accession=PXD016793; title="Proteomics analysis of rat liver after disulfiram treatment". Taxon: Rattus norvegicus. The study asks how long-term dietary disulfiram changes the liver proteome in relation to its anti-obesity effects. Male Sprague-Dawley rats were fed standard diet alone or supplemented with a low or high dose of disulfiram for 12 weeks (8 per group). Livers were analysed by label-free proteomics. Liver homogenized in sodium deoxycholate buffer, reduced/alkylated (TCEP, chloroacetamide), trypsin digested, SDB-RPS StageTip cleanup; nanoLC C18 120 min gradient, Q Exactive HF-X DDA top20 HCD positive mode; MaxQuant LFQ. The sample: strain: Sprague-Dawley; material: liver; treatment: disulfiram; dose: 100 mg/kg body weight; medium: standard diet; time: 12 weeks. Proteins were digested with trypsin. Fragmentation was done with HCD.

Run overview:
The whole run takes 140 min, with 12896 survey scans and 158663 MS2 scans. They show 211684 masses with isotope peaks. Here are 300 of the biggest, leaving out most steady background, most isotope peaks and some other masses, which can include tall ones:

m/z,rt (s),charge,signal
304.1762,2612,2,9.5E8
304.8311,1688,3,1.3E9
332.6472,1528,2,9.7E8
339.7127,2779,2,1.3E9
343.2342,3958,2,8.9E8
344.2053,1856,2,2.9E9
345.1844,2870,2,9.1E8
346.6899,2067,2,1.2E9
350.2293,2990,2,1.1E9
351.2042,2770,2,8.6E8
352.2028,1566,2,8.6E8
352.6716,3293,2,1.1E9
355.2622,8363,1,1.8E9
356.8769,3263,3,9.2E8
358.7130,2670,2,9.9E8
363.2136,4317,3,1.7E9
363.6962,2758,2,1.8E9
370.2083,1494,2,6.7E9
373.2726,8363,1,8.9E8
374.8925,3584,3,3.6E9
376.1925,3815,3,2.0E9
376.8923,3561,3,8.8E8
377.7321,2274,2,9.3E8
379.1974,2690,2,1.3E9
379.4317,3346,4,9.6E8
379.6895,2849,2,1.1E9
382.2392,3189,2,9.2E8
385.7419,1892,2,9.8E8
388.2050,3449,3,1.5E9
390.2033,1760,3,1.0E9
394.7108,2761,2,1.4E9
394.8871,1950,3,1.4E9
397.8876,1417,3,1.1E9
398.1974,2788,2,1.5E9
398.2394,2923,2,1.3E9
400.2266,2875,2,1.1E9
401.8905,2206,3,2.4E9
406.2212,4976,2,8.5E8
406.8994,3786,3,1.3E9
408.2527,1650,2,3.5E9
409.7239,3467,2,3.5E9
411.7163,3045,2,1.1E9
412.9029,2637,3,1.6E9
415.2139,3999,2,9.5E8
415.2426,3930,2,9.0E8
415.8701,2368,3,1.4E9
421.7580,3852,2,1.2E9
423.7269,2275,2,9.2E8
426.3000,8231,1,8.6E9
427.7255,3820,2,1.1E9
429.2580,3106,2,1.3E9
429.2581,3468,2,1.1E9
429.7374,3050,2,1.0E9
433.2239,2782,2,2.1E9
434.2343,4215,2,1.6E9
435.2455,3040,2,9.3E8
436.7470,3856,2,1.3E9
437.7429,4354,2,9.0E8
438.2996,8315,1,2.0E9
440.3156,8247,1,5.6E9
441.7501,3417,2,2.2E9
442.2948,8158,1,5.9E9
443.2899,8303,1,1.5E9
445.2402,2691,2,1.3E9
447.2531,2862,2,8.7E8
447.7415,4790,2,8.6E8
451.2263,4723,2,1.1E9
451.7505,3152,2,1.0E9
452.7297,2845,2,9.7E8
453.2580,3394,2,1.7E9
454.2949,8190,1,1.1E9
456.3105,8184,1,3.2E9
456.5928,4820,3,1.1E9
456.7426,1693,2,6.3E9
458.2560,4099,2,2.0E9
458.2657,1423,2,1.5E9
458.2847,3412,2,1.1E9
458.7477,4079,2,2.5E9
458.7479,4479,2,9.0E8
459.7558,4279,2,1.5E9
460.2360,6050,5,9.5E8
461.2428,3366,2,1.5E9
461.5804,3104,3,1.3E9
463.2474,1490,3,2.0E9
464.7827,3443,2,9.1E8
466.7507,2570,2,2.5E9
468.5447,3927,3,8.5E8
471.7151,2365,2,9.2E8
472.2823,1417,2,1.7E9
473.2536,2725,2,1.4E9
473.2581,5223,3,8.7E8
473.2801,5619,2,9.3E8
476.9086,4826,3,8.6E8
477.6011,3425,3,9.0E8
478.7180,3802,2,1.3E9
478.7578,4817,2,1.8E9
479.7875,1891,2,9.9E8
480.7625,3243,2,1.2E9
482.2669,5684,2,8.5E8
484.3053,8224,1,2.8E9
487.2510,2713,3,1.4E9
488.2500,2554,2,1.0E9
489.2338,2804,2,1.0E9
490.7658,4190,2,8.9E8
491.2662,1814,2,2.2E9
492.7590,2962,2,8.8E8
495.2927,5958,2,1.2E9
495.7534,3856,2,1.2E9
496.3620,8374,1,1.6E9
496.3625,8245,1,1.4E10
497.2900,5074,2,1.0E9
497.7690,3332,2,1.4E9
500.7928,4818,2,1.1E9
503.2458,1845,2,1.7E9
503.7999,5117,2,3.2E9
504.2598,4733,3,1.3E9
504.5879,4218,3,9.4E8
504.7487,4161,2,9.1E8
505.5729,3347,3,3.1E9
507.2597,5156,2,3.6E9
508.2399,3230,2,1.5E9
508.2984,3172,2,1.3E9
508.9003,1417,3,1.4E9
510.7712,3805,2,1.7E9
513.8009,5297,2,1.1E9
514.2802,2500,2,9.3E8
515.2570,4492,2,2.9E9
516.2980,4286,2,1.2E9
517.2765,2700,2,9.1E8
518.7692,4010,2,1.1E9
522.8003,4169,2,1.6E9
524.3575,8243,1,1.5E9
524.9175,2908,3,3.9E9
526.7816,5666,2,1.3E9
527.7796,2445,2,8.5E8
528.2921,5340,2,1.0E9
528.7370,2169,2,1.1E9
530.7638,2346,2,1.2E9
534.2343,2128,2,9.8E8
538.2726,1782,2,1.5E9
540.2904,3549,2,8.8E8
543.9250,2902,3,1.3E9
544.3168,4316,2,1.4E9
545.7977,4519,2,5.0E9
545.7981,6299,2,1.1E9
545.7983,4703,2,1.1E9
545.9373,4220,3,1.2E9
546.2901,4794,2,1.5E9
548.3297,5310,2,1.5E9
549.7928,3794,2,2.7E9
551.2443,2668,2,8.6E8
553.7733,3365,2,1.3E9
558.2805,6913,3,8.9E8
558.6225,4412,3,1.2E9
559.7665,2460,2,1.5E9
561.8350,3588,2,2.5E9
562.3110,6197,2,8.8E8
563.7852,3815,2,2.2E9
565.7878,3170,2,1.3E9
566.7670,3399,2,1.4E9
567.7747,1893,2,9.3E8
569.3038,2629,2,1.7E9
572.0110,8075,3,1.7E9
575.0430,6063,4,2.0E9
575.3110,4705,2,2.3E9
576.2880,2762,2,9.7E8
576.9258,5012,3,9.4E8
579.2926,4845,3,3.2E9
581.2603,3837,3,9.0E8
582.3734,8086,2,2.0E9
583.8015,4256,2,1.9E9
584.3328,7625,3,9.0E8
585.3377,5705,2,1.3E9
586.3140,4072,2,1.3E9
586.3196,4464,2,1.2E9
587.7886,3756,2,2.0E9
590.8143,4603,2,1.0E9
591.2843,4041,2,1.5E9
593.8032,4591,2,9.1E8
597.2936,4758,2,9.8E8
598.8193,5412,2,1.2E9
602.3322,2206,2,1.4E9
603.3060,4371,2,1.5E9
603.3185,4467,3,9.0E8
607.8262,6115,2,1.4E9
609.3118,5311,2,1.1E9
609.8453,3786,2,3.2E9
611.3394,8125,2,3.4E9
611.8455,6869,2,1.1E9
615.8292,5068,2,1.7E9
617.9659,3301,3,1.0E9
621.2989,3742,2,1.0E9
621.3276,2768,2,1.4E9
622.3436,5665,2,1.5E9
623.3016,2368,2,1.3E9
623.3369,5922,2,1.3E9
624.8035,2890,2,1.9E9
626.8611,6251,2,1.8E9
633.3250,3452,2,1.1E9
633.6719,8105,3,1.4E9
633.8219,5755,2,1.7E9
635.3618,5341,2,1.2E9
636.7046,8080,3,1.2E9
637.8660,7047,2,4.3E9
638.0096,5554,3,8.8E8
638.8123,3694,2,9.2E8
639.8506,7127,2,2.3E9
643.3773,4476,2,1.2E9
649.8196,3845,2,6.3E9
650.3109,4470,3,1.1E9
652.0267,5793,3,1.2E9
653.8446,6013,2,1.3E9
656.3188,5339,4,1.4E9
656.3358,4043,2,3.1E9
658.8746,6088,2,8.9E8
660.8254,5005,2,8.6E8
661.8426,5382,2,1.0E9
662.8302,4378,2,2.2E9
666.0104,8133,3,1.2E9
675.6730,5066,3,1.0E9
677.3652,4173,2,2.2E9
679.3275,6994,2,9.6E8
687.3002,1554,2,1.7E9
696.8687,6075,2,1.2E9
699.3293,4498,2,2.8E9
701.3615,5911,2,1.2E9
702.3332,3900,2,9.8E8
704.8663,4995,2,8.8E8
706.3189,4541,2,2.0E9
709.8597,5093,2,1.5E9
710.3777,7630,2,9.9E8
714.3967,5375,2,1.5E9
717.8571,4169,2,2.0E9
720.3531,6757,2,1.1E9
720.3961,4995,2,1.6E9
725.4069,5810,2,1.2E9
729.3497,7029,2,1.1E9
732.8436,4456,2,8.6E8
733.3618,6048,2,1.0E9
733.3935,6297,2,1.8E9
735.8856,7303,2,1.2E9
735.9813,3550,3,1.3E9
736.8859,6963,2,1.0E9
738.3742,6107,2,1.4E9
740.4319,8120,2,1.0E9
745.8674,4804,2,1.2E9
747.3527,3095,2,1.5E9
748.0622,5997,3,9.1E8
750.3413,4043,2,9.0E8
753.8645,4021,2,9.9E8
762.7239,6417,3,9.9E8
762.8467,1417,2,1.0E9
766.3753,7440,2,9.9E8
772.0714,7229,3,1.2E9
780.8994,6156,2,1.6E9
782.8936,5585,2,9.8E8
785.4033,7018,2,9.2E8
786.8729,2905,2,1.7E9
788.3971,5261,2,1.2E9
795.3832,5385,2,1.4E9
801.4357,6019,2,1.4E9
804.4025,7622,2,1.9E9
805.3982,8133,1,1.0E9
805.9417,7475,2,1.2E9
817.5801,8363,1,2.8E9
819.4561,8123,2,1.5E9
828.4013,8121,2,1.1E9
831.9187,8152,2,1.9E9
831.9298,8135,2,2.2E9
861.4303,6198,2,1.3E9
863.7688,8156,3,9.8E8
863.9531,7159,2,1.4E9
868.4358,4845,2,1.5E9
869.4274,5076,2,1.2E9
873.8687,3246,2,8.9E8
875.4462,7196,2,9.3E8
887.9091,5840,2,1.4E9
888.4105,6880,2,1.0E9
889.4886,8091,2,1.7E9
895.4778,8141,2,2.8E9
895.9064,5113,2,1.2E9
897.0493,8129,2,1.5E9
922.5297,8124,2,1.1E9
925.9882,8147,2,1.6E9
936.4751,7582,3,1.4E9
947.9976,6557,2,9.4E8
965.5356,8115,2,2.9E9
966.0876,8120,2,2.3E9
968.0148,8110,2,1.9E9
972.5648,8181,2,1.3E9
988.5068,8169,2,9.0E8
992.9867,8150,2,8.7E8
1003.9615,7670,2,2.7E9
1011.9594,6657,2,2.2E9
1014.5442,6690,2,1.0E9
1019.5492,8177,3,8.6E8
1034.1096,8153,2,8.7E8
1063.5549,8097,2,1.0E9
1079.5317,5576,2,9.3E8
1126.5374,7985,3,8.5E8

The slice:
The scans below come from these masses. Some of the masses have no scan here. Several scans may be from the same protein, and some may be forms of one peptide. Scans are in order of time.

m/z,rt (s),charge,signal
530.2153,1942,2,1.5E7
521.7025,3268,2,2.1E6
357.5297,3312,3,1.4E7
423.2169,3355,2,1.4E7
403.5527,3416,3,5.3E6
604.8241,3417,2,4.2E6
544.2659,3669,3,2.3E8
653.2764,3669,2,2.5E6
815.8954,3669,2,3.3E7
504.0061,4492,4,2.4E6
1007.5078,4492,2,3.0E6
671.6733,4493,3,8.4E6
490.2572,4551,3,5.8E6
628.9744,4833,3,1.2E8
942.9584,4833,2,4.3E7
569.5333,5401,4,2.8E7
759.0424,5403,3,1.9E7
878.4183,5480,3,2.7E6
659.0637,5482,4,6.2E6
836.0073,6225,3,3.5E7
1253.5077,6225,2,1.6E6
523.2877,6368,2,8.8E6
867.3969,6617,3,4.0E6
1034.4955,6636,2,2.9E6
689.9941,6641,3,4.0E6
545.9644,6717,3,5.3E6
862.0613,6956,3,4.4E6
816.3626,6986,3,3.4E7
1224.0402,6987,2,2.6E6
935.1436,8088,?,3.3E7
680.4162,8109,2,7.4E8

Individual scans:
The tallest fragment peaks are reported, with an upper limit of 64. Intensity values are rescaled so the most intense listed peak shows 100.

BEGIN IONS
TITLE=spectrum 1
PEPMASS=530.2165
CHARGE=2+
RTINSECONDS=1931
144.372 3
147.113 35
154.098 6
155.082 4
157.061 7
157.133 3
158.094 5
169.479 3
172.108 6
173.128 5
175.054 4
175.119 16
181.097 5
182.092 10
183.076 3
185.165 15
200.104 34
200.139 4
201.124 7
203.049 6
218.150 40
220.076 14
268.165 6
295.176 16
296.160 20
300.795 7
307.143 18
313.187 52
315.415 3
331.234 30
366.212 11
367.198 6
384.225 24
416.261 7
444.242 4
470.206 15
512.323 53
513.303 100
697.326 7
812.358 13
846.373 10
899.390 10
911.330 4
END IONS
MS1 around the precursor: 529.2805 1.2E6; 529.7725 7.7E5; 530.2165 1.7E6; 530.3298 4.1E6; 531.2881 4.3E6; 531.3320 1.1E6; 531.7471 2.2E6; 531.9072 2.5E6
Peak identities: y1 = 147.113; y2 = 307.143; y3 = 470.206; a2 = 220.076; y7 = 812.358; y8 = 899.390; y6 = 697.326
Interpretation: C(+57.02)SDGGIYC(+57.02)K (prob. 0.99)
From: 1,4-alpha-glucan-branching enzyme (Gbe1, A6K4X8)

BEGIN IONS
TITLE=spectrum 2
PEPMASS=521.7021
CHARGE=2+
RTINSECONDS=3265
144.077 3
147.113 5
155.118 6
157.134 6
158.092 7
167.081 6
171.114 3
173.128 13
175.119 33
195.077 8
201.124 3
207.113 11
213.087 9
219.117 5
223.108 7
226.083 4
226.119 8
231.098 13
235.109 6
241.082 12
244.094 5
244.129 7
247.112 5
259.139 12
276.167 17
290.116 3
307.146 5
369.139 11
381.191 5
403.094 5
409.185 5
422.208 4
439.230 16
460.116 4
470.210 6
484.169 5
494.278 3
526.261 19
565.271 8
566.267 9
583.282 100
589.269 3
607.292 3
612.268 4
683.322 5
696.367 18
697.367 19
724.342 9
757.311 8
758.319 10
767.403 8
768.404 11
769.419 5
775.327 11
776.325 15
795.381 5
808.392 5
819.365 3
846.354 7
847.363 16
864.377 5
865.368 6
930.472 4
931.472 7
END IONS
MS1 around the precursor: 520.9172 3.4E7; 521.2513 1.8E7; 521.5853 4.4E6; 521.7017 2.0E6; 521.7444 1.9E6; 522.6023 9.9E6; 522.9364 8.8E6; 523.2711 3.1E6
Compared with scan 1, this peptide measures about 17.03 Da lighter. The peaks in common include scan 1's y1, y2 and y3.
Peak identities: y4-NH3 = 566.267; y3 = 470.210; y2 = 307.146; b4 = 403.094; y1 = 147.113; b5 = 460.116; y2-NH3 = 290.116
Interpretation: C(+39.99)SDGGIYC(+57.02)K (prob. 0.65)
From: 1,4-alpha-glucan-branching enzyme (Gbe1, A6K4X8), if the peptide is right

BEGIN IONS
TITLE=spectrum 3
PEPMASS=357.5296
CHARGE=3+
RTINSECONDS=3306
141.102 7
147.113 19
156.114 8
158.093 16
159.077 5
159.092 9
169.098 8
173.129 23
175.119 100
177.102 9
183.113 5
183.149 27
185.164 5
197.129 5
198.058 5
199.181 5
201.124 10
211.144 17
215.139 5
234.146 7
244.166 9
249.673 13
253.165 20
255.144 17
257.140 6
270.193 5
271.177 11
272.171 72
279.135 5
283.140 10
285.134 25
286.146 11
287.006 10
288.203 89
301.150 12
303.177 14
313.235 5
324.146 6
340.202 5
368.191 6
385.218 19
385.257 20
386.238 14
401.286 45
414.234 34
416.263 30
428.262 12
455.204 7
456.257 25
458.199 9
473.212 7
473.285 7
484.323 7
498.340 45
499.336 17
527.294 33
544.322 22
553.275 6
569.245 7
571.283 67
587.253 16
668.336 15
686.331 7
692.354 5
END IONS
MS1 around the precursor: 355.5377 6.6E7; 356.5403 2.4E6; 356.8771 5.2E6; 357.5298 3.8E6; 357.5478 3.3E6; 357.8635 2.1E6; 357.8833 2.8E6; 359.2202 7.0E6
Peak identities: y1 = 175.119; y2 = 272.171; int(SNVL) = 414.234; b2 = 285.134; y3 = 385.257; y7-NH3++ = 385.218; y2-NH3 = 255.144; b5 = 587.253; y1-NH3 = 158.093; int(SNV) = 301.150; int(SNV-H2O) = 283.140; b4-H2O = 455.204; y4 = 484.323; b6 = 686.331; b4 = 473.212; b5-H2O = 569.245; a2 = 257.140
Interpretation: HFTSNVLPR (prob. 0.99)
From: 1,4-alpha-glucan-branching enzyme (Gbe1, A6K4X8)
Probable second peptide in the scan: LRDADPILR, charge 3, m/z 356.88; its peaks: b2 = 270.193; y2 = 288.203; y3 = 401.286; b4 = 456.257; y4 = 498.340; b5 = 571.283; b6 = 668.336

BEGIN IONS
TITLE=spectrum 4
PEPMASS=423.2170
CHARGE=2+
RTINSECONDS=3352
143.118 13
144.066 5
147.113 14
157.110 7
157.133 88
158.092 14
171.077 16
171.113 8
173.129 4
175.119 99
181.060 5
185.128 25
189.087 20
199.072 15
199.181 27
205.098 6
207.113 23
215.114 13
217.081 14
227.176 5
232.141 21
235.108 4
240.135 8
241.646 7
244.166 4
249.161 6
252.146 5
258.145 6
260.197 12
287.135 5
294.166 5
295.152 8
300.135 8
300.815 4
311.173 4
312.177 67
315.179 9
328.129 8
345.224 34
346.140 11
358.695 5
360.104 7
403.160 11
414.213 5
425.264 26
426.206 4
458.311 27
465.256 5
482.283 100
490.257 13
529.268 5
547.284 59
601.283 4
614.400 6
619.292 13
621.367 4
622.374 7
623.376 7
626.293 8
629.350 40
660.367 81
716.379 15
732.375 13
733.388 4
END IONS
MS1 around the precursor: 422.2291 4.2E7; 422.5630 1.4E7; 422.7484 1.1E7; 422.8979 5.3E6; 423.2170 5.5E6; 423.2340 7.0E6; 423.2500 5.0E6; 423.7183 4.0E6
Peak identities: y4 = 482.283; y1 = 175.119; y2 = 312.177; y5 = 629.350; y3 = 425.264; int(SF-CO) = 207.113; a2 = 189.087; y6 = 716.379; b2-H2O = 199.072; y1-NH3 = 158.092; b2 = 217.081; int(GI-CO) = 143.118; b4-H2O = 403.160; b3-H2O = 346.140; y5++ = 315.179; int(GI) = 171.113; y2-NH3 = 295.152; y4++ = 241.646; int(FG) = 205.098; y4-NH3 = 465.256; y2-H2O = 294.166; precursor-H2O++ = 414.213; y6++ = 358.695; int(SF) = 235.108
Interpretation: ESFGIHR (prob. 0.99)
From: 1,4-alpha-glucan-branching enzyme (Gbe1, A6K4X8)

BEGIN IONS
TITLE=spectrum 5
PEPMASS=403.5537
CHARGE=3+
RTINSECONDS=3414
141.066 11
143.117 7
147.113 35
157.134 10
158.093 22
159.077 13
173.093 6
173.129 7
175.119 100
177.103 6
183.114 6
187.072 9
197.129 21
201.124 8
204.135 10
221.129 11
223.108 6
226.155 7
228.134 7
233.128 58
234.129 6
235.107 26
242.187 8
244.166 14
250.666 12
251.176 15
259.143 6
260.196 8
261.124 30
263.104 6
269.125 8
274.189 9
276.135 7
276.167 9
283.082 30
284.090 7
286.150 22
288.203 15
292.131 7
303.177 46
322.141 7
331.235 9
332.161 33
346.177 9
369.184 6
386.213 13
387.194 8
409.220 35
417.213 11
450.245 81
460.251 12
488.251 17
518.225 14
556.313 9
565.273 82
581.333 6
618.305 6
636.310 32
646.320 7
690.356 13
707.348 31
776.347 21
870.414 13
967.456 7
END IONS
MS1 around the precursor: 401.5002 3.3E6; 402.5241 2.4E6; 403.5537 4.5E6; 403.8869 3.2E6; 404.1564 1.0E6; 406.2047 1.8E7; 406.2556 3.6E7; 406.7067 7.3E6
Peak identities: y1 = 175.119; y4 = 565.273; y3 = 450.245; int(PY-CO) = 233.128; y2 = 303.177; int(PYA) = 332.161; y5 = 636.310; y6 = 707.348; int(PY) = 261.124; int(YA) = 235.107; y1-NH3 = 158.093; y2-NH3 = 286.150; int(PYAAD) = 518.225; y7 = 870.414; int(AD-CO) = 159.077; b5-NH3 = 556.313; int(AD) = 187.072; b2 = 242.187; int(KP) = 226.155; y8 = 967.456; int(FQ) = 276.135; int(DF) = 263.104; y5-H2O = 618.305
Interpretation: LKPYAADFQR (prob. 0.99)
From: 1,4-alpha-glucan-branching enzyme (Gbe1, A6K4X8)

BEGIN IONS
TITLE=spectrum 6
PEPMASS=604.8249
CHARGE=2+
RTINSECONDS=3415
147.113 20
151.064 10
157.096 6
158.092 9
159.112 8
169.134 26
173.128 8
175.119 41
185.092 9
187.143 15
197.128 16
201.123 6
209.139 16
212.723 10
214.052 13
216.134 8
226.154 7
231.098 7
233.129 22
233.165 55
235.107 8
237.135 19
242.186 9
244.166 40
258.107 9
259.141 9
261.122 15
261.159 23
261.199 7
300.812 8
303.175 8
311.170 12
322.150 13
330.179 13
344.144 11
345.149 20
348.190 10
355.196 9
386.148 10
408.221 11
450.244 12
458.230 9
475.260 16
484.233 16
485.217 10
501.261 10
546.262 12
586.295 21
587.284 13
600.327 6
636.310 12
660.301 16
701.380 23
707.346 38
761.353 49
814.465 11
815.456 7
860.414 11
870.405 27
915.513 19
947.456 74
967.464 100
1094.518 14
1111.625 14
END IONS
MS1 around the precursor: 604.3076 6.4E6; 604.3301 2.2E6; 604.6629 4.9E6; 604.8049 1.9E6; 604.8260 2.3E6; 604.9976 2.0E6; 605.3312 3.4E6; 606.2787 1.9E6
The same neutral mass as scan 5, in a different charge state and at about the same time. Shared peaks include scan 5's b2, y1, y2, y3, y5, y6, y7 and y8.
Peak identities: y8 = 967.464; y1 = 175.119; y6 = 707.346; y7 = 870.405; y8++ = 484.233; y5 = 636.310; y3 = 450.244; b2 = 242.186; y1-NH3 = 158.092; int(AAD) = 258.107; y2 = 303.175
Interpretation: LKPYAADFQR (prob. 0.99)
From: 1,4-alpha-glucan-branching enzyme (Gbe1, A6K4X8)

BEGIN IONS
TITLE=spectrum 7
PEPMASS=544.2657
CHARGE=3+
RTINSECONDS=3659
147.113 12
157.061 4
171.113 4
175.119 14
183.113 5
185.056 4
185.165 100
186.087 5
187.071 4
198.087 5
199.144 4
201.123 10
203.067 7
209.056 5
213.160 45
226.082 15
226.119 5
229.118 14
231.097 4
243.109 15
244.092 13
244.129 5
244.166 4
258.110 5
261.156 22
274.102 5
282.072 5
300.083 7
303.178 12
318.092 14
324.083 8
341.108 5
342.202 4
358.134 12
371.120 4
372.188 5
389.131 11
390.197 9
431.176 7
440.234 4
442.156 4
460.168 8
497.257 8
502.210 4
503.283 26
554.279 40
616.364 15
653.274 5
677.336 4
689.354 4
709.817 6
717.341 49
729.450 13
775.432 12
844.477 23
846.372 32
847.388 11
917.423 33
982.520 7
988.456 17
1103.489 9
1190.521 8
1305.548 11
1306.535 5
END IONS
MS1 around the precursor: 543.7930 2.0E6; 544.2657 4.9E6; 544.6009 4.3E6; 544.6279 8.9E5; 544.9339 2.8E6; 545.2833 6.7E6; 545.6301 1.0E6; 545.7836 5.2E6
Peak identities: a2 = 185.165; y6 = 717.341; b2 = 213.160; y5 = 554.279; y8 = 917.423; y9 = 988.456; y1 = 175.119; int(DSD) = 318.092; int(LD) = 229.118; y2 = 303.178; int(DSDA) = 389.131; y12 = 1305.548; int(LD-CO) = 201.123; y10 = 1103.489; y4 = 497.257; y11 = 1190.521; int(LDSD) = 431.176; int(DSD-H2O) = 300.083; int(DS) = 203.067; y13++ = 709.817; y12++ = 653.274; int(SDA) = 274.102; int(DAA) = 258.110; int(DA) = 187.071; int(DS-H2O) = 185.056; y3 = 440.234
Interpretation: IVLDSDAAEYGGHQR (prob. 0.99)
From: 1,4-alpha-glucan-branching enzyme (Gbe1, A6K4X8)
Probable second peptide in the scan: NQDLILENK, charge 2, m/z 543.79; its peaks: y1 = 147.113; b2 = 243.109; y2 = 261.156; b3 = 358.134; y3 = 390.197; y4 = 503.283; y5 = 616.364; y6 = 729.450; y7 = 844.477

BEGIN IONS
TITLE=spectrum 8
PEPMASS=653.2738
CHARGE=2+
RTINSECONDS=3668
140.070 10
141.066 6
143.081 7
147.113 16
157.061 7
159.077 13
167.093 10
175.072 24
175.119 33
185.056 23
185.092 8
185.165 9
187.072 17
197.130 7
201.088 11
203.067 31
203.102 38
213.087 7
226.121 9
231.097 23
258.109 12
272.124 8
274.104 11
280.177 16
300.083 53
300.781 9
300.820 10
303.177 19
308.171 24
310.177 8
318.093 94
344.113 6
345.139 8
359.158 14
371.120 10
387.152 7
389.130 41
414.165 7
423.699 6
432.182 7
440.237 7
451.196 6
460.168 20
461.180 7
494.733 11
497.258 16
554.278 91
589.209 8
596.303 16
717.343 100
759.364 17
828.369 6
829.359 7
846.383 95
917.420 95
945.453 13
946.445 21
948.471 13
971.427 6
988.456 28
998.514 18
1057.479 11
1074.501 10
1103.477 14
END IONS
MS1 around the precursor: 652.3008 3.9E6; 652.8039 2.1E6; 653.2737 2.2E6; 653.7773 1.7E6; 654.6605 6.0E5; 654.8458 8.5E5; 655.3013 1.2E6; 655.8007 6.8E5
Compared with scan 7, this peptide measures about 325.24 Da lighter. The two peak together, so the shorter may have broken off the longer in the ion source. Shared peaks include scan 7's y2, y3, y4, y5, y6, y8, y9 and y10.
Peak identities: y6 = 717.343; y7 = 846.383; y8 = 917.420; b3 = 318.093; y5 = 554.278; b3-H2O = 300.083; b4 = 389.130; y1 = 175.119; b2 = 203.067; y9 = 988.456; a2 = 175.072; b2-H2O = 185.056; b5 = 460.168; y2 = 303.177; int(DA) = 187.072; y4 = 497.258; y10 = 1103.477; int(DA-CO) = 159.077; int(DAA) = 258.109; int(SDA) = 274.104; int(AE) = 201.088; y9++ = 494.733; b4-H2O = 371.120; int(AAE) = 272.124; int(SDAA) = 345.139; b6 = 589.209; y3 = 440.237; int(DAAE) = 387.152; int(AA) = 143.081; y7-NH3 = 829.359; y7-H2O = 828.369; y7++ = 423.699; y9-NH3 = 971.427
Interpretation: DSDAAEYGGHQR (prob. 0.99)
From: 1,4-alpha-glucan-branching enzyme (Gbe1, A6K4X8)

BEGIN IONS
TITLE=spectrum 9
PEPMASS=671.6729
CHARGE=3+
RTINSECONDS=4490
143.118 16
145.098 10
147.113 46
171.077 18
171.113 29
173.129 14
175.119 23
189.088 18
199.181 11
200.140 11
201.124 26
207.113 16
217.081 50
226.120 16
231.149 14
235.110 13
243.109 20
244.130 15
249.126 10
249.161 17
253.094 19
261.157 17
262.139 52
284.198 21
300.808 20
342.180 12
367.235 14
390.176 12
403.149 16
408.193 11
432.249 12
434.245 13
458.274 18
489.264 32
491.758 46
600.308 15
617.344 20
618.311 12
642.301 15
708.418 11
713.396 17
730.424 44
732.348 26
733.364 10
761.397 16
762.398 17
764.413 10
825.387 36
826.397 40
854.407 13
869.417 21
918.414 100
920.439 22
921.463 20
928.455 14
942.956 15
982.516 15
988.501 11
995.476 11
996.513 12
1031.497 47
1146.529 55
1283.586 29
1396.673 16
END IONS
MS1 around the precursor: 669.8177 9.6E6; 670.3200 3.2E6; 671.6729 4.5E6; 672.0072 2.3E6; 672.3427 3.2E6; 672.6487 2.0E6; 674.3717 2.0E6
Peak identities: y9 = 918.414; y11 = 1146.529; y2 = 262.139; y10 = 1031.497; y1 = 147.113; b8++ = 491.758; b6 = 730.424; y5 = 489.264; int(IG) = 171.113; y12 = 1283.586; y7 = 732.348; y16++ = 869.417; int(NQ) = 243.109; b5 = 617.344; int(HD) = 253.094; b6-NH3 = 713.396; int(IG-CO) = 143.118; y13 = 1396.673; y17++ = 942.956; b8 = 982.516; y12++ = 642.301; y2-H2O = 244.130; b5-NH3 = 600.308; b7++ = 434.245; int(NQV) = 342.180; int(FNQ) = 390.176; y6 = 618.311; y4 = 432.249
Interpretation: KFNQVLHDIGENEGGIDK (prob. 0.99)
From: 1,4-alpha-glucan-branching enzyme (Gbe1, A6K4X8)
Probable second peptide in the scan: TDEGLGFNVM(+15.99)GGK, charge 2, m/z 670.81; its peaks: b2 = 217.081; y3 = 261.157; b4 = 403.149; y4 = 408.193; y8 = 825.387

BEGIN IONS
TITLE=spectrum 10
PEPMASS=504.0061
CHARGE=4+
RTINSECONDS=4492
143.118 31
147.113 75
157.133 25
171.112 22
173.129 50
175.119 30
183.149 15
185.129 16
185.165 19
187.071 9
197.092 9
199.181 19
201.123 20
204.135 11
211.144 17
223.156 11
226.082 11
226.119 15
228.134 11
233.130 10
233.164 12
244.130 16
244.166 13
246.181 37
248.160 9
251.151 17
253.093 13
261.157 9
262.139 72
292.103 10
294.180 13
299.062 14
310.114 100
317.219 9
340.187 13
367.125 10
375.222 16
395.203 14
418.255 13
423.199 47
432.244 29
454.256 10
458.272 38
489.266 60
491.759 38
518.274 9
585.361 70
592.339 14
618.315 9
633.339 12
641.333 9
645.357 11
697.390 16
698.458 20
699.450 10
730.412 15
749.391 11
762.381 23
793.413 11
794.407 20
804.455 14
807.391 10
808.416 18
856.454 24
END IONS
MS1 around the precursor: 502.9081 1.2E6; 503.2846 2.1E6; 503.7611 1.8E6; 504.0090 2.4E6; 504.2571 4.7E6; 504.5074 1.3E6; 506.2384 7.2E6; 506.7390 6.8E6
Same neutral mass as scan 9, at another charge and at about the same time. Shared peaks include that scan's b8++, y1, y2, y4, y5 and y6.
Peak identities: y1 = 147.113; y2 = 262.139; y5 = 489.266; int(HDIG) = 423.199; b8++ = 491.759; y4 = 432.244; y3 = 375.222; y2-H2O = 244.130; int(GGI) = 228.134; y6 = 618.315; b4 = 518.274; b11++ = 641.333
Interpretation: KFNQVLHDIGENEGGIDK (prob. 0.99)
From: 1,4-alpha-glucan-branching enzyme (Gbe1, A6K4X8)

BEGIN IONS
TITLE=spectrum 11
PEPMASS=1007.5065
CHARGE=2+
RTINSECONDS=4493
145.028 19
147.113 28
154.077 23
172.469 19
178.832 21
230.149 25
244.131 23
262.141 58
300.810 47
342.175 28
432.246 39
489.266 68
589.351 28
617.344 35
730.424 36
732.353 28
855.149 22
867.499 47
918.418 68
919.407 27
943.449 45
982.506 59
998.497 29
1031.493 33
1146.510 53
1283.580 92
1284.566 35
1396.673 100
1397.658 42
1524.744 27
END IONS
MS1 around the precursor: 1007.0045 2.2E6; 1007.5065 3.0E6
Peak identities: y13 = 1396.673; y12 = 1283.580; y9 = 918.418; y5 = 489.266; b8 = 982.506; y2 = 262.141; y4 = 432.246; b6 = 730.424; b5 = 617.344; y10 = 1031.493; precursor-NH3++ = 998.497; y1 = 147.113; y7 = 732.353; int(NQV) = 342.175; b13 = 1524.744; y2-H2O = 244.131
Interpretation: KFNQVLHDIGENEGGIDK picked at isotope +1 (prob. 0.99)
From: 1,4-alpha-glucan-branching enzyme (Gbe1, A6K4X8)

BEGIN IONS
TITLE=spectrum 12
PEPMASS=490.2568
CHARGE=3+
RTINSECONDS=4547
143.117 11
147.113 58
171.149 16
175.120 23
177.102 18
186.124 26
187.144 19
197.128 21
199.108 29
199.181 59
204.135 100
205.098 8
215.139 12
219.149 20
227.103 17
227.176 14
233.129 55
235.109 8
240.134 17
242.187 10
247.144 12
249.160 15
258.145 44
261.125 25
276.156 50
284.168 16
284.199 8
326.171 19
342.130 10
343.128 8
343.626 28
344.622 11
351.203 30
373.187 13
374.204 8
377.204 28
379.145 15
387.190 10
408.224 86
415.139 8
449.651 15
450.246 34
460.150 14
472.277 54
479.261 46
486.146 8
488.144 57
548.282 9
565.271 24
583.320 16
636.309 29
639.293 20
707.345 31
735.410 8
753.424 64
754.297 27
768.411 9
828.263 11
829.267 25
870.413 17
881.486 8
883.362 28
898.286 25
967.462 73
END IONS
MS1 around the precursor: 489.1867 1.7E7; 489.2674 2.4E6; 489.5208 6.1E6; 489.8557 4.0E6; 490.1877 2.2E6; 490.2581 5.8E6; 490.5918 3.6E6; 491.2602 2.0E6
Relative to scan 5, the neutral mass is about 260.11 Da heavier. Recurring here: that scan's y1, y3, y4, y5, y6, y7 and y8.
Peak identities: b7-H2O++ = 408.224; y8 = 967.462; a2 = 233.129; y3 = 450.246; y6 = 707.345; y5 = 636.309; b2 = 261.125; y4 = 565.271; y1 = 175.120; y7 = 870.413; y9++ = 548.282; b3 = 374.204
Interpretation: PYLKPYAADFQR (prob. 0.99)
From: 1,4-alpha-glucan-branching enzyme (Gbe1, A6K4X8)

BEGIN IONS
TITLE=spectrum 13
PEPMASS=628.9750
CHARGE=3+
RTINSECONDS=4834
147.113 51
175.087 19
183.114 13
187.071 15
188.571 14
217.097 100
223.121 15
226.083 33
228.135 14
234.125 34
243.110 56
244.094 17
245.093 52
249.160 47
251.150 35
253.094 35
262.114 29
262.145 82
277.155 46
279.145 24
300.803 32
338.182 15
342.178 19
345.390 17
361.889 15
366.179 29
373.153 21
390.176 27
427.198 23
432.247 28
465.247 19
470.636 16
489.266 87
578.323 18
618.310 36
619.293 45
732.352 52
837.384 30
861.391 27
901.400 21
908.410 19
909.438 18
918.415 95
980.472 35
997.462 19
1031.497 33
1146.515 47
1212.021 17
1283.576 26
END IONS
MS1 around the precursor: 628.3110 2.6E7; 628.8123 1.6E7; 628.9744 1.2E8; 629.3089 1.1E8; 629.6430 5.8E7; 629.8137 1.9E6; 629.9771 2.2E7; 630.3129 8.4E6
Against scan 10, the neutral mass is about 128.09 Da lighter. The peaks in common include scan 10's y1, y2, y4, y5 and y6. Moved by the same mass: that scan's b4 to 390.176 (b3 here).
Peak identities: y9 = 918.415; y5 = 489.266; y2 = 262.145; int(NQ) = 243.110; y7 = 732.352; b2-NH3 = 245.093; y1 = 147.113; y11 = 1146.515; y6 = 618.310; int(HD) = 253.094; int(LH) = 251.150; a2 = 234.125; y10 = 1031.497; int(EN-H2O) = 226.083; b7-NH3 = 837.384; int(LHD) = 366.179; b2 = 262.114; y4 = 432.247; b3 = 390.176; y8 = 861.391; y12 = 1283.576; b3-NH3 = 373.153; y9-NH3 = 901.400; int(NQV) = 342.178; int(VLHD) = 465.247; int(EN) = 244.094; int(GE) = 187.071; int(QV) = 228.135
Interpretation: FNQVLHDIGENEGGIDK (prob. 0.99)
From: 1,4-alpha-glucan-branching enzyme (Gbe1, A6K4X8)

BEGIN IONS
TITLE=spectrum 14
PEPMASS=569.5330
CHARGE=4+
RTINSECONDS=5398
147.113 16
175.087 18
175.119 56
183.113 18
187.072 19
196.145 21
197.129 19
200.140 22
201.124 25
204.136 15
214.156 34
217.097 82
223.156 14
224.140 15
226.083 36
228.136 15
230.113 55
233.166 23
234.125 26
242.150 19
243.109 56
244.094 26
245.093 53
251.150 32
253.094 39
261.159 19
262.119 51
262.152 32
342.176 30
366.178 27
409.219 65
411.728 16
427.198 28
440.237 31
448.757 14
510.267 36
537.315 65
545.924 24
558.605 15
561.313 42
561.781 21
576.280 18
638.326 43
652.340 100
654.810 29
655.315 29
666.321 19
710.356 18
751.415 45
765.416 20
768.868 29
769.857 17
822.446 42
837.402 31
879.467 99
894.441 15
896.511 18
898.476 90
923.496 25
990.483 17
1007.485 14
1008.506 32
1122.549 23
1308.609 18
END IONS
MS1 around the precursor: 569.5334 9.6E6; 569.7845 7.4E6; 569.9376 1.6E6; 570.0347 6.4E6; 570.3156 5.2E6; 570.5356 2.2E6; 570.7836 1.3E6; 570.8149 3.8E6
Relative to scan 13, this peptide measures about 390.20 Da heavier. Recurring here: scan 13's b2. Moved by the same mass: scan 13's y1 to 537.315 (y4 here), y2 to 652.340 (y5 here), y4 to 822.446 (y7 here), y5 to 879.467 (y8 here), y6 to 1008.506 (y9 here).
Peak identities: y5 = 652.340; y8 = 879.467; y4 = 537.315; y3 = 409.219; int(NQ) = 243.109; y1 = 175.119; b2-NH3 = 245.093; b2 = 262.119; y7 = 822.446; int(HD) = 253.094; int(EN-H2O) = 226.083; y2 = 262.152; y9 = 1008.506; int(LH) = 251.150; y8++ = 440.237; y15++ = 837.402; int(NQV) = 342.176; y12++ M+1 = 655.315; y12++ = 654.810; y14++ = 768.868; int(LHD) = 366.178; a2 = 234.125; int(EN) = 244.094; y10 = 1122.549; int(QV-CO) = 200.140; y10++ = 561.781; y6 = 765.416; int(GE) = 187.072; y12 = 1308.609; y9-H2O = 990.483; y7++ = 411.728; int(QV) = 228.136; y15+++ = 558.605; int(LH-CO) = 223.156; b18++ = 1007.485
Interpretation: FNQVLHDIGENEGGIDKFSR (prob. 0.99)
From: 1,4-alpha-glucan-branching enzyme (Gbe1, A6K4X8)

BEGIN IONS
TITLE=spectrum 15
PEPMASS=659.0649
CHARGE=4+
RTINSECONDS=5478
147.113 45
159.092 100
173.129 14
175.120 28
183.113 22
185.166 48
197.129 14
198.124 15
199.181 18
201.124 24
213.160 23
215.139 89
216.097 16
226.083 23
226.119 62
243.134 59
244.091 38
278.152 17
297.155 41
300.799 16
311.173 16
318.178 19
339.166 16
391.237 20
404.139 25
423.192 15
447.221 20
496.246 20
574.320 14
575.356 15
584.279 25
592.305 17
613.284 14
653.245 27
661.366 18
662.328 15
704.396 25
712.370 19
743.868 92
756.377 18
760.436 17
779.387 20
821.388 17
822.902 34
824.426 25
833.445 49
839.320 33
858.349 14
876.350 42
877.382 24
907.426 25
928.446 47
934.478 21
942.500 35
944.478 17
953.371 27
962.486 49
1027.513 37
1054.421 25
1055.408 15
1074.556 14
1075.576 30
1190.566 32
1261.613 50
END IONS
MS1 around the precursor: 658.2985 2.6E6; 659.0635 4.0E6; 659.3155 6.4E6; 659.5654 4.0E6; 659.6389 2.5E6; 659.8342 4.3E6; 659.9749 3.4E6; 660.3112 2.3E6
Peak identities: imm W = 159.092; y13++ = 743.868; a2 = 215.139; int(PQ) = 226.119; b2 = 243.134; y11 = 1261.613; y8 = 928.446; y1 = 147.113; b7 = 876.350; int(APQ) = 297.155; y9 = 1027.513; y15++ = 822.902; y10 = 1190.566; int(C(+57.02)GW) = 404.139; y5 = 584.279; int(LS) = 201.124; int(LS-H2O) = 183.113; y14++ = 779.387; y13+++ = 496.246; y4 = 447.221; y3 = 318.178; y6 = 712.370; int(PQ-CO) = 198.124; b7-H2O = 858.349; int(LS-CO) = 173.129
Interpretation: LEETC(+57.02)GWLSAPQAYVSEKHEGNK (prob. 0.99)
From: 1,4-alpha-glucan-branching enzyme (Gbe1, A6K4X8)
Probable second peptide in the scan: ENLEEEAIIMK, charge 2, m/z 659.83; its peaks: b2 = 244.091; y2 = 278.152; y3 = 391.237; y5 = 575.356; y6 = 704.396; y7 = 833.445; y8 = 962.486; y9 = 1075.576

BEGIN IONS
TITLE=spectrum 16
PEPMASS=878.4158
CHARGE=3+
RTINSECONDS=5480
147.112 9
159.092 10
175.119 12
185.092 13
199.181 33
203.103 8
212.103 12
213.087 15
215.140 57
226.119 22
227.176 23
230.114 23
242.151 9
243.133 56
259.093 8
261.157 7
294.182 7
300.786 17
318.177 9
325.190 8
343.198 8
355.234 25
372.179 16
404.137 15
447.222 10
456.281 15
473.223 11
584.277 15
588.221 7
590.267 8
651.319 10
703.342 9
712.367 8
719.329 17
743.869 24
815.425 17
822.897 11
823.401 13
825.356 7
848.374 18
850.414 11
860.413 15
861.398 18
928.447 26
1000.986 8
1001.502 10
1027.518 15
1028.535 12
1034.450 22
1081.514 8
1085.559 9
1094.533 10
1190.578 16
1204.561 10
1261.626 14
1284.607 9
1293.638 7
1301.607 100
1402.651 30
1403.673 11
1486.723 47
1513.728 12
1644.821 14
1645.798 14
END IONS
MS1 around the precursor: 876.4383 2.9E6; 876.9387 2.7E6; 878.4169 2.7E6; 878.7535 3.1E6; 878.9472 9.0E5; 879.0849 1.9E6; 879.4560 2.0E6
The same neutral mass as scan 15, at another charge and at about the same time. The peaks in common include scan 15's y5, y6, y8, y9, y10, y11, y13++ and y15++.
Peak identities: a2 = 215.140; b2 = 243.133; y13 = 1486.723; y8 = 928.447; y13++ = 743.869; y10 = 1190.578; b3 = 372.179; y9 = 1027.518; int(C(+57.02)GW) = 404.137; y5 = 584.277; y15 = 1644.821; y11 = 1261.626; y7-H2O = 823.401; b4 = 473.223; y15++ = 822.897; y4 = 447.222; imm W = 159.092; y1 = 147.112; y3 = 318.177; y6 = 712.367; y18++ = 1000.986; y2 = 261.157
Interpretation: LEETC(+57.02)GWLSAPQAYVSEKHEGNK (prob. 0.99)
From: 1,4-alpha-glucan-branching enzyme (Gbe1, A6K4X8)

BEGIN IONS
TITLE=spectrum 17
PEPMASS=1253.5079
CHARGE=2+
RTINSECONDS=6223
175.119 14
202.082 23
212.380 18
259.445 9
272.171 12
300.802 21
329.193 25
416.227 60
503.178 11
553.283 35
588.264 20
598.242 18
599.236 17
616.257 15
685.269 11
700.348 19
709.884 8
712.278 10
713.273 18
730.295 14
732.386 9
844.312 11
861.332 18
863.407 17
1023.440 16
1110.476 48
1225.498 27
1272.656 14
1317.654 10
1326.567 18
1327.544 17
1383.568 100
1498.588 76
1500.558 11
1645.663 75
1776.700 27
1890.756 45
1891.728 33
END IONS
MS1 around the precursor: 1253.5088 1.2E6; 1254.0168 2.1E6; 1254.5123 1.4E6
Peak identities: y12 = 1383.568; y13 = 1498.588; y14 = 1645.663; y4 = 416.227; y9 = 1110.476; y16 = 1890.756; y5 = 553.283; y15 = 1776.700; y10 = 1225.498; y3 = 329.193; b2 = 202.082; a6 = 588.264; y6 = 700.348; y11 = 1326.567; b6-H2O = 598.242; b8 = 861.332; b7-NH3 = 713.273; y7 = 863.407; b6-NH3 = 599.236; y8 = 1023.440; b6 = 616.257; b7 = 730.295; y1 = 175.119; y2 = 272.171; b5 = 503.178; b8-NH3 = 844.312; b7-H2O = 712.278
Interpretation: NSEDGLNMFDGTDSC(+57.02)YFHSGPR (prob. 0.99)
From: 1,4-alpha-glucan-branching enzyme (Gbe1, A6K4X8)

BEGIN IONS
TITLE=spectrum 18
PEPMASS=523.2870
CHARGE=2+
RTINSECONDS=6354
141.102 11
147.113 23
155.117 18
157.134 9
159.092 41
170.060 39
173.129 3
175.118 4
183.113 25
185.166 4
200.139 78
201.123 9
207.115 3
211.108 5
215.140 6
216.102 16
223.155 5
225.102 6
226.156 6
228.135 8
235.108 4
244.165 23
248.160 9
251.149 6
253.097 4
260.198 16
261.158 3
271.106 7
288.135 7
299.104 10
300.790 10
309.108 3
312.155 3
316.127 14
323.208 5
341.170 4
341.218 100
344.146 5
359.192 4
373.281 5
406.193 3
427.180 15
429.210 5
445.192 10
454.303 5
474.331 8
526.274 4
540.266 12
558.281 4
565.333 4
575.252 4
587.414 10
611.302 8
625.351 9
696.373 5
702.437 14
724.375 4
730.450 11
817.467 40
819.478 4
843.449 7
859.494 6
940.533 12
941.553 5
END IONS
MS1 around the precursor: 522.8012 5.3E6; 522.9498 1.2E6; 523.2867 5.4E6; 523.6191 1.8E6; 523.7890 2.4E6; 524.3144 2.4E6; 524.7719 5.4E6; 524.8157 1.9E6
Peak identities: y3 = 341.218; imm W = 159.092; y2 = 244.165; y1 = 147.113; b2 = 316.127; y6 = 730.450; a2 = 288.135; y2-H2O = 226.156; y7 = 859.494; b3 = 429.210; y3-H2O = 323.208; y4 = 454.303
Interpretation: WELYIPPK (prob. 0.90)
From: 1,4-alpha-glucan-branching enzyme (Gbe1, A6K4X8)

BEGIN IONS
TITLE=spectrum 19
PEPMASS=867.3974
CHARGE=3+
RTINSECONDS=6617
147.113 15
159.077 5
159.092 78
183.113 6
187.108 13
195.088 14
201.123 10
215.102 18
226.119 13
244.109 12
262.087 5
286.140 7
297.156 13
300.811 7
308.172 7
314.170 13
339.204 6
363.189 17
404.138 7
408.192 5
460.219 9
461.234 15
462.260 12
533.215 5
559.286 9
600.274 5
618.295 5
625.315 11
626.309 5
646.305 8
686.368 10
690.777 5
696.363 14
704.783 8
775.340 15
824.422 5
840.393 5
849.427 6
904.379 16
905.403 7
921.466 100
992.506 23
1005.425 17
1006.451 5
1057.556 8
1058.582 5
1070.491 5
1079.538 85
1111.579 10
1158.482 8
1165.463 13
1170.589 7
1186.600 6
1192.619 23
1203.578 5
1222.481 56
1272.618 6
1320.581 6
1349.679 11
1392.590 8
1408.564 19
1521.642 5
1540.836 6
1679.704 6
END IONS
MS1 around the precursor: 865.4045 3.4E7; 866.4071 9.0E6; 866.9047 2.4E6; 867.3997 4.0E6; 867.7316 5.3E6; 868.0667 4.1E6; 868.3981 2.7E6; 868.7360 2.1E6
Peak identities: y8 = 921.466; y10 = 1079.538; imm W = 159.092; b10 = 1222.481; y11 = 1192.619; y9 = 992.506; b11 = 1408.564; y3 = 363.189; b8 = 1005.425; b7 = 904.379; y8++ = 461.234; y1 = 147.113; b6 = 775.340; y6 = 696.363; int(VS) = 187.108; int(PQ) = 226.119; b9 = 1165.463; int(APQ) = 297.156; int(GW) = 244.109; y4 = 462.260; y5 = 625.315; int(LS) = 201.123; int(PQAY) = 460.219; int(PQAYV) = 559.286; b10-CH4SO = 1158.482; b5 = 646.305; b11++ = 704.783; int(C(+57.02)GW) = 404.138; b14 = 1679.704; int(LS-H2O) = 183.113; y7 = 824.422; int(M(+15.99)N) = 262.087; y15-NH3++ = 840.393; b12 = 1521.642; b4 = 533.215; int(SA) = 159.077
Interpretation: DM(+15.99)NRLEETC(+57.02)GWLSAPQAYVSEK (prob. 0.99)
From: 1,4-alpha-glucan-branching enzyme (Gbe1, A6K4X8)

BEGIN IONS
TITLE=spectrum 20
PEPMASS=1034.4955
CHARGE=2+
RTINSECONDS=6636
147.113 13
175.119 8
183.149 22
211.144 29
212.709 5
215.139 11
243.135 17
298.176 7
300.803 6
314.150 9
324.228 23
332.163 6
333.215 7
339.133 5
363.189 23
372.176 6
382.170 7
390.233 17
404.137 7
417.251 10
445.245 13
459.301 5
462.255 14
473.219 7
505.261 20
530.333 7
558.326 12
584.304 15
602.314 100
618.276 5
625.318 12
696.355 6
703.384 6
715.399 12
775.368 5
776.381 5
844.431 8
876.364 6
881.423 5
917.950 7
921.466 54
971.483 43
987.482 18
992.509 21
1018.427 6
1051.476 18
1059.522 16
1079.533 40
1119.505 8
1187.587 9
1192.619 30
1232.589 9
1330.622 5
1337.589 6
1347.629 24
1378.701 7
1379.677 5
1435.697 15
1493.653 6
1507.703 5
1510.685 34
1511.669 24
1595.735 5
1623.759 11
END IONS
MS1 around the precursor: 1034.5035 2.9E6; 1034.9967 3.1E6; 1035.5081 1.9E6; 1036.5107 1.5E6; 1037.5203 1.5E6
Against scan 16, this peptide measures about 565.25 Da lighter. Shared peaks include scan 16's b2, b3, b4 and y1. Shifted by that mass: that scan's y8 to 363.189 (y3 here), y10 to 625.318 (y5 here), y13 to 921.466 (y8 here).
Peak identities: y8 = 921.466; y10 = 1079.533; y11 = 1192.619; y3 = 363.189; y9 = 992.509; b2 = 243.135; y4 = 462.255; y1 = 147.113; y5 = 625.318; a2 = 215.139; b4 = 473.219; int(C(+57.02)GW) = 404.137; y12 = 1378.701; b3 = 372.176; b7 = 876.364; y6 = 696.355; y14 = 1595.735
Interpretation: LEETC(+57.02)GWLSAPQAYVSEK (prob. 0.90)
From: 1,4-alpha-glucan-branching enzyme (Gbe1, A6K4X8)

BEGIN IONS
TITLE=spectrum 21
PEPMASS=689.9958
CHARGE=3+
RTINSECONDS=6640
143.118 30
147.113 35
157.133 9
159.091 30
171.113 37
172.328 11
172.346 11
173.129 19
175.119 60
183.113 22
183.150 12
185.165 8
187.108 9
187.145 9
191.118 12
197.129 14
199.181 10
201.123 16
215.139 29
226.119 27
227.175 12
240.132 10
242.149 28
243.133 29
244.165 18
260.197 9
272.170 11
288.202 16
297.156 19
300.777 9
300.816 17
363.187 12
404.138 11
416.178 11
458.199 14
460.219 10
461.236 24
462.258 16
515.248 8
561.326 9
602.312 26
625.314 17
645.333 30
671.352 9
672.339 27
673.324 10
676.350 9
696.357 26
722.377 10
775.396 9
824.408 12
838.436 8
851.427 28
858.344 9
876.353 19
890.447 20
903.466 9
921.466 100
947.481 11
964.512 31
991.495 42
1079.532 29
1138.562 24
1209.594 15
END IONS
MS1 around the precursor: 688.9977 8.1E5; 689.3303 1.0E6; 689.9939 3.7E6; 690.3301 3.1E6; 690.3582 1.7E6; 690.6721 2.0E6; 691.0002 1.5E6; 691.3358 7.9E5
Same neutral mass as scan 20, at another charge and at about the same time. The peaks in common include scan 20's b7, y1, y3, y4, y5, y6, y8 and y10.
Peak identities: y8 = 921.466; y1 = 147.113; imm W = 159.091; y10 = 1079.532; b2 = 243.133; a2 = 215.139; y6 = 696.357; y8++ = 461.236; int(APQ) = 297.156; b7 = 876.353; y5 = 625.314; y4 = 462.258; y7 = 824.408; y3 = 363.187; int(C(+57.02)GW) = 404.138; int(PQAY) = 460.219; b7-H2O = 858.344; y8-H2O = 903.466
Interpretation: LEETC(+57.02)GWLSAPQAYVSEK (prob. 0.99)
From: 1,4-alpha-glucan-branching enzyme (Gbe1, A6K4X8)

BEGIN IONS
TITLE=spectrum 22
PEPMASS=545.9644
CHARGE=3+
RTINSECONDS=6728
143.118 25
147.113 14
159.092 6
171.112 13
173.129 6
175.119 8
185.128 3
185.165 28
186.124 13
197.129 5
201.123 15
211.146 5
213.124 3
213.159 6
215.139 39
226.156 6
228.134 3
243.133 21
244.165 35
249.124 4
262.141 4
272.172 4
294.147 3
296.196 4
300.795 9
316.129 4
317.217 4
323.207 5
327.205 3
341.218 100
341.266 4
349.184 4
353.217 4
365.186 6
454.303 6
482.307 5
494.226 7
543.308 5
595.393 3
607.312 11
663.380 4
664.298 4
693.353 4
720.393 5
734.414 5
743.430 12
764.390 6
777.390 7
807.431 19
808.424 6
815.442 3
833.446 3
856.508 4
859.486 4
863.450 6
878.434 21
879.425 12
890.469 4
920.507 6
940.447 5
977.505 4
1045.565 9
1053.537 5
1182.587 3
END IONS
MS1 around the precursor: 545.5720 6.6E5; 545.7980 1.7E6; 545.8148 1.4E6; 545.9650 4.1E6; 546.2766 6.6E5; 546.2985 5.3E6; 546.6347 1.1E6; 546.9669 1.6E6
Relative to scan 18, the neutral mass is about 590.31 Da heavier. Recurring here: scan 18's y1, y2, y3, y4 and y7.
Peak identities: y3 = 341.218; a2 = 215.139; y2 = 244.165; b2 = 243.133; y1 = 147.113; y3++ = 171.112; int(GK) = 186.124; y8 = 1045.565; b6 = 777.390; imm W = 159.092; y4 = 454.303; y2-H2O = 226.156; int(IP) = 211.146; y3-H2O = 323.207; int(WE) = 316.129; int(YGK) = 349.184; y7 = 859.486; b9 = 1182.587
Interpretation: LEYGKWELYIPPK (prob. 0.99)
From: 1,4-alpha-glucan-branching enzyme (Gbe1, A6K4X8)

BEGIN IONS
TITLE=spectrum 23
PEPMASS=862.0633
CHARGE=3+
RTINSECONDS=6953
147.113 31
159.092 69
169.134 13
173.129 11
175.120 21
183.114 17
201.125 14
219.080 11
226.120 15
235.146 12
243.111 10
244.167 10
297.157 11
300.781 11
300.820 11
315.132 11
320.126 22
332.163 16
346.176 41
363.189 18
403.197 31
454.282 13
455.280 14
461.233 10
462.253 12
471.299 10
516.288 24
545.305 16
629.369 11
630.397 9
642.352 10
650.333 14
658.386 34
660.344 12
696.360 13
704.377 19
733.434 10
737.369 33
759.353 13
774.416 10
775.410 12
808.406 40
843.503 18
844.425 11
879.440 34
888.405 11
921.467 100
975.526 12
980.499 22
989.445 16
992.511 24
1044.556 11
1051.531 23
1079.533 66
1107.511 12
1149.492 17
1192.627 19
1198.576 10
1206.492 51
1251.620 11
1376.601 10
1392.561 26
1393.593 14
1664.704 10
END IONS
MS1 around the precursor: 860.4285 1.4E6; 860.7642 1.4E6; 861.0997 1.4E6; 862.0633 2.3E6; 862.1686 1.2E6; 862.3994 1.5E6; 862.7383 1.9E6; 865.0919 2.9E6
Relative to scan 19, the neutral mass is about 16.00 Da lighter. Shared peaks include that scan's y3, y4, y6, y8, y8++, y9, y10 and y11. Moved by the same mass: that scan's b6 to 759.353, b8 to 989.445, b10 to 1206.492, b11 to 1392.561.
Peak identities: y8 = 921.467; imm W = 159.092; y10 = 1079.533; b10 = 1206.492; y1 = 147.113; b11 = 1392.561; y9 = 992.511; y11 = 1192.627; y3 = 363.189; b8 = 989.445; y6 = 696.360; b6 = 759.353; y4 = 462.253; a2 = 219.080; int(APQ) = 297.157; b7 = 888.405; y8++ = 461.233
Interpretation: DMNRLEETC(+57.02)GWLSAPQAYVSEK (prob. 0.99)
From: 1,4-alpha-glucan-branching enzyme (Gbe1, A6K4X8)

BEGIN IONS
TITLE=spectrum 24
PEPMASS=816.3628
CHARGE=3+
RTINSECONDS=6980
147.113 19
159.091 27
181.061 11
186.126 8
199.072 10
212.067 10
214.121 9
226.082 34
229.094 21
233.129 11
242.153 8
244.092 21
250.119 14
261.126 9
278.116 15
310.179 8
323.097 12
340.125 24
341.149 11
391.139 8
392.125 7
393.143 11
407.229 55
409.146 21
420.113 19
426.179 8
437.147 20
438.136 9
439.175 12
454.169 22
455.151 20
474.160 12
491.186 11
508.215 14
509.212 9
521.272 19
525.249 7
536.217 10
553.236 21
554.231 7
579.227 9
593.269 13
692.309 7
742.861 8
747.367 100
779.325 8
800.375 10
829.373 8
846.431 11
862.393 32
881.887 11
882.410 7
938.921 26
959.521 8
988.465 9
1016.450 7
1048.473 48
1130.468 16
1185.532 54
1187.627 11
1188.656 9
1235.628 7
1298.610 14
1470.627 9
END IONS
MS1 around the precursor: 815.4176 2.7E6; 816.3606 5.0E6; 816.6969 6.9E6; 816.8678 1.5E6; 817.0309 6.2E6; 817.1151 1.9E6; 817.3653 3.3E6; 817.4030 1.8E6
Peak identities: y6 = 747.367; y3 = 407.229; y9 = 1185.532; y8 = 1048.473; b2-H2O = 226.082; y7 = 862.393; imm W = 159.091; y14++ = 938.921; b3-H2O = 340.125; b4-H2O = 454.169; b2 = 244.092; int(NN) = 229.094; b5-H2O = 553.236; b4-NH3 = 455.151; y4 = 521.272; y1 = 147.113; int(NY) = 278.116; y10 = 1298.610; int(NY-CO) = 250.119; y9++ = 593.269; int(HWD) = 439.175; int(NYD) = 393.143; y2 = 310.179
Interpretation: ENNNVNYDWIHWDPENPYK (prob. 0.99)
From: 1,4-alpha-glucan-branching enzyme (Gbe1, A6K4X8)

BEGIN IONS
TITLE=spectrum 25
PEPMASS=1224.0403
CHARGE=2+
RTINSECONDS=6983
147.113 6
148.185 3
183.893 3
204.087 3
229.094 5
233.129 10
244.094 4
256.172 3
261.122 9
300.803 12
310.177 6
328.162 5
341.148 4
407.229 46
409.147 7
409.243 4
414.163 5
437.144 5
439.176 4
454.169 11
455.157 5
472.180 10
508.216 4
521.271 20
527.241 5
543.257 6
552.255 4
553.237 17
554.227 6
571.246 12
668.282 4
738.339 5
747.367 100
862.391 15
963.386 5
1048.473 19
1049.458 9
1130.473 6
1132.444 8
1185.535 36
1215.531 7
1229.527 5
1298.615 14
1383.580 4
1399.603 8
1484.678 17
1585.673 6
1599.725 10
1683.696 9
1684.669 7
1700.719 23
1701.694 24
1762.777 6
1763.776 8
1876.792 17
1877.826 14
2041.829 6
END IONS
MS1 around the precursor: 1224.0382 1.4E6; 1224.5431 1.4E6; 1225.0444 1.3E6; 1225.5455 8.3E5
Same neutral mass as scan 24, in a different charge state and at about the same time. The peaks in common include scan 24's y2, y3, y4, y6, y7, y8, y9 and y10.
Peak identities: y6 = 747.367; y3 = 407.229; y9 = 1185.535; b13 = 1700.719; y4 = 521.271; y8 = 1048.473; b5-H2O = 553.237; y11 = 1484.678; y7 = 862.391; y10 = 1298.615; b5 = 571.246; b4-H2O = 454.169; y12 = 1599.725; int(PY-CO) = 233.129; b4 = 472.180; int(PY) = 261.122; b13-NH3 = 1683.696; b11 = 1399.603; b9-NH3 = 1132.444; y13 M+1 = 1763.776; precursor-NH3++ = 1215.531; b12 = 1585.673; y1 = 147.113; y2 = 310.177; b5-NH3 = 554.227; y13 = 1762.777; b4-NH3 = 455.157; int(NNV) = 328.162; b8 = 963.386; int(NN) = 229.094; int(PEN) = 341.148; b2 = 244.094; int(DWIH) = 552.255
Interpretation: ENNNVNYDWIHWDPENPYK (prob. 0.99)
From: 1,4-alpha-glucan-branching enzyme (Gbe1, A6K4X8)

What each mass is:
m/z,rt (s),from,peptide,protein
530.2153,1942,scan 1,C(+57.02)SDGGIYC(+57.02)K,Gbe1
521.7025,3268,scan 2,C(+39.99)SDGGIYC(+57.02)K (uncertain),"Gbe1, if the peptide is right"
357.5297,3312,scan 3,HFTSNVLPR,Gbe1
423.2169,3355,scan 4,ESFGIHR,Gbe1
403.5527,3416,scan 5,LKPYAADFQR,Gbe1
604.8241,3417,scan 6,LKPYAADFQR,Gbe1
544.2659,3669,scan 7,IVLDSDAAEYGGHQR,Gbe1
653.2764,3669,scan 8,DSDAAEYGGHQR,Gbe1
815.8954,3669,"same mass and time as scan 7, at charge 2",IVLDSDAAEYGGHQR,Gbe1
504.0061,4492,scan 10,KFNQVLHDIGENEGGIDK,Gbe1
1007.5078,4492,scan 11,KFNQVLHDIGENEGGIDK picked at isotope +1,Gbe1
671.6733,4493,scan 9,KFNQVLHDIGENEGGIDK,Gbe1
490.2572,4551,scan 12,PYLKPYAADFQR,Gbe1
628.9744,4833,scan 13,FNQVLHDIGENEGGIDK,Gbe1
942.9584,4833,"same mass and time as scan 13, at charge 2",FNQVLHDIGENEGGIDK,Gbe1
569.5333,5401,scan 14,FNQVLHDIGENEGGIDKFSR,Gbe1
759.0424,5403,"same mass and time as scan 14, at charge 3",FNQVLHDIGENEGGIDKFSR,Gbe1
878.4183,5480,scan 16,LEETC(+57.02)GWLSAPQAYVSEKHEGNK,Gbe1
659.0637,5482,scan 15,LEETC(+57.02)GWLSAPQAYVSEKHEGNK,Gbe1
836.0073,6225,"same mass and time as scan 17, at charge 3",NSEDGLNMFDGTDSC(+57.02)YFHSGPR,Gbe1
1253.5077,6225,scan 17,NSEDGLNMFDGTDSC(+57.02)YFHSGPR,Gbe1
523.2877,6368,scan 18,WELYIPPK,Gbe1
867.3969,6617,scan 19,DM(+15.99)NRLEETC(+57.02)GWLSAPQAYVSEK,Gbe1
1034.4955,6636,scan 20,LEETC(+57.02)GWLSAPQAYVSEK,Gbe1
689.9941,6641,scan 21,LEETC(+57.02)GWLSAPQAYVSEK,Gbe1
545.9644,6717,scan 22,LEYGKWELYIPPK,Gbe1
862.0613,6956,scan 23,DMNRLEETC(+57.02)GWLSAPQAYVSEK,Gbe1
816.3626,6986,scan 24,ENNNVNYDWIHWDPENPYK,Gbe1
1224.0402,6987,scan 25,ENNNVNYDWIHWDPENPYK,Gbe1
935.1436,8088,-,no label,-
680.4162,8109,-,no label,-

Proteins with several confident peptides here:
- Scans 1, 3, 4, 5, 6, 7, 8, 9, 10, 11, 12, 13, 14, 15, 16, 17, 18, 19, 20, 21, 22, 23, 24 and 25: 17 peptides of 1,4-alpha-glucan-branching enzyme (Gbe1, A6K4X8). These scans cover residues 36-47, 51-71, 74-89, 117-129, 167-185, 218-226, 295-316, 586-612 and 648-662 of its 702 residues. Scan 2 may belong here too.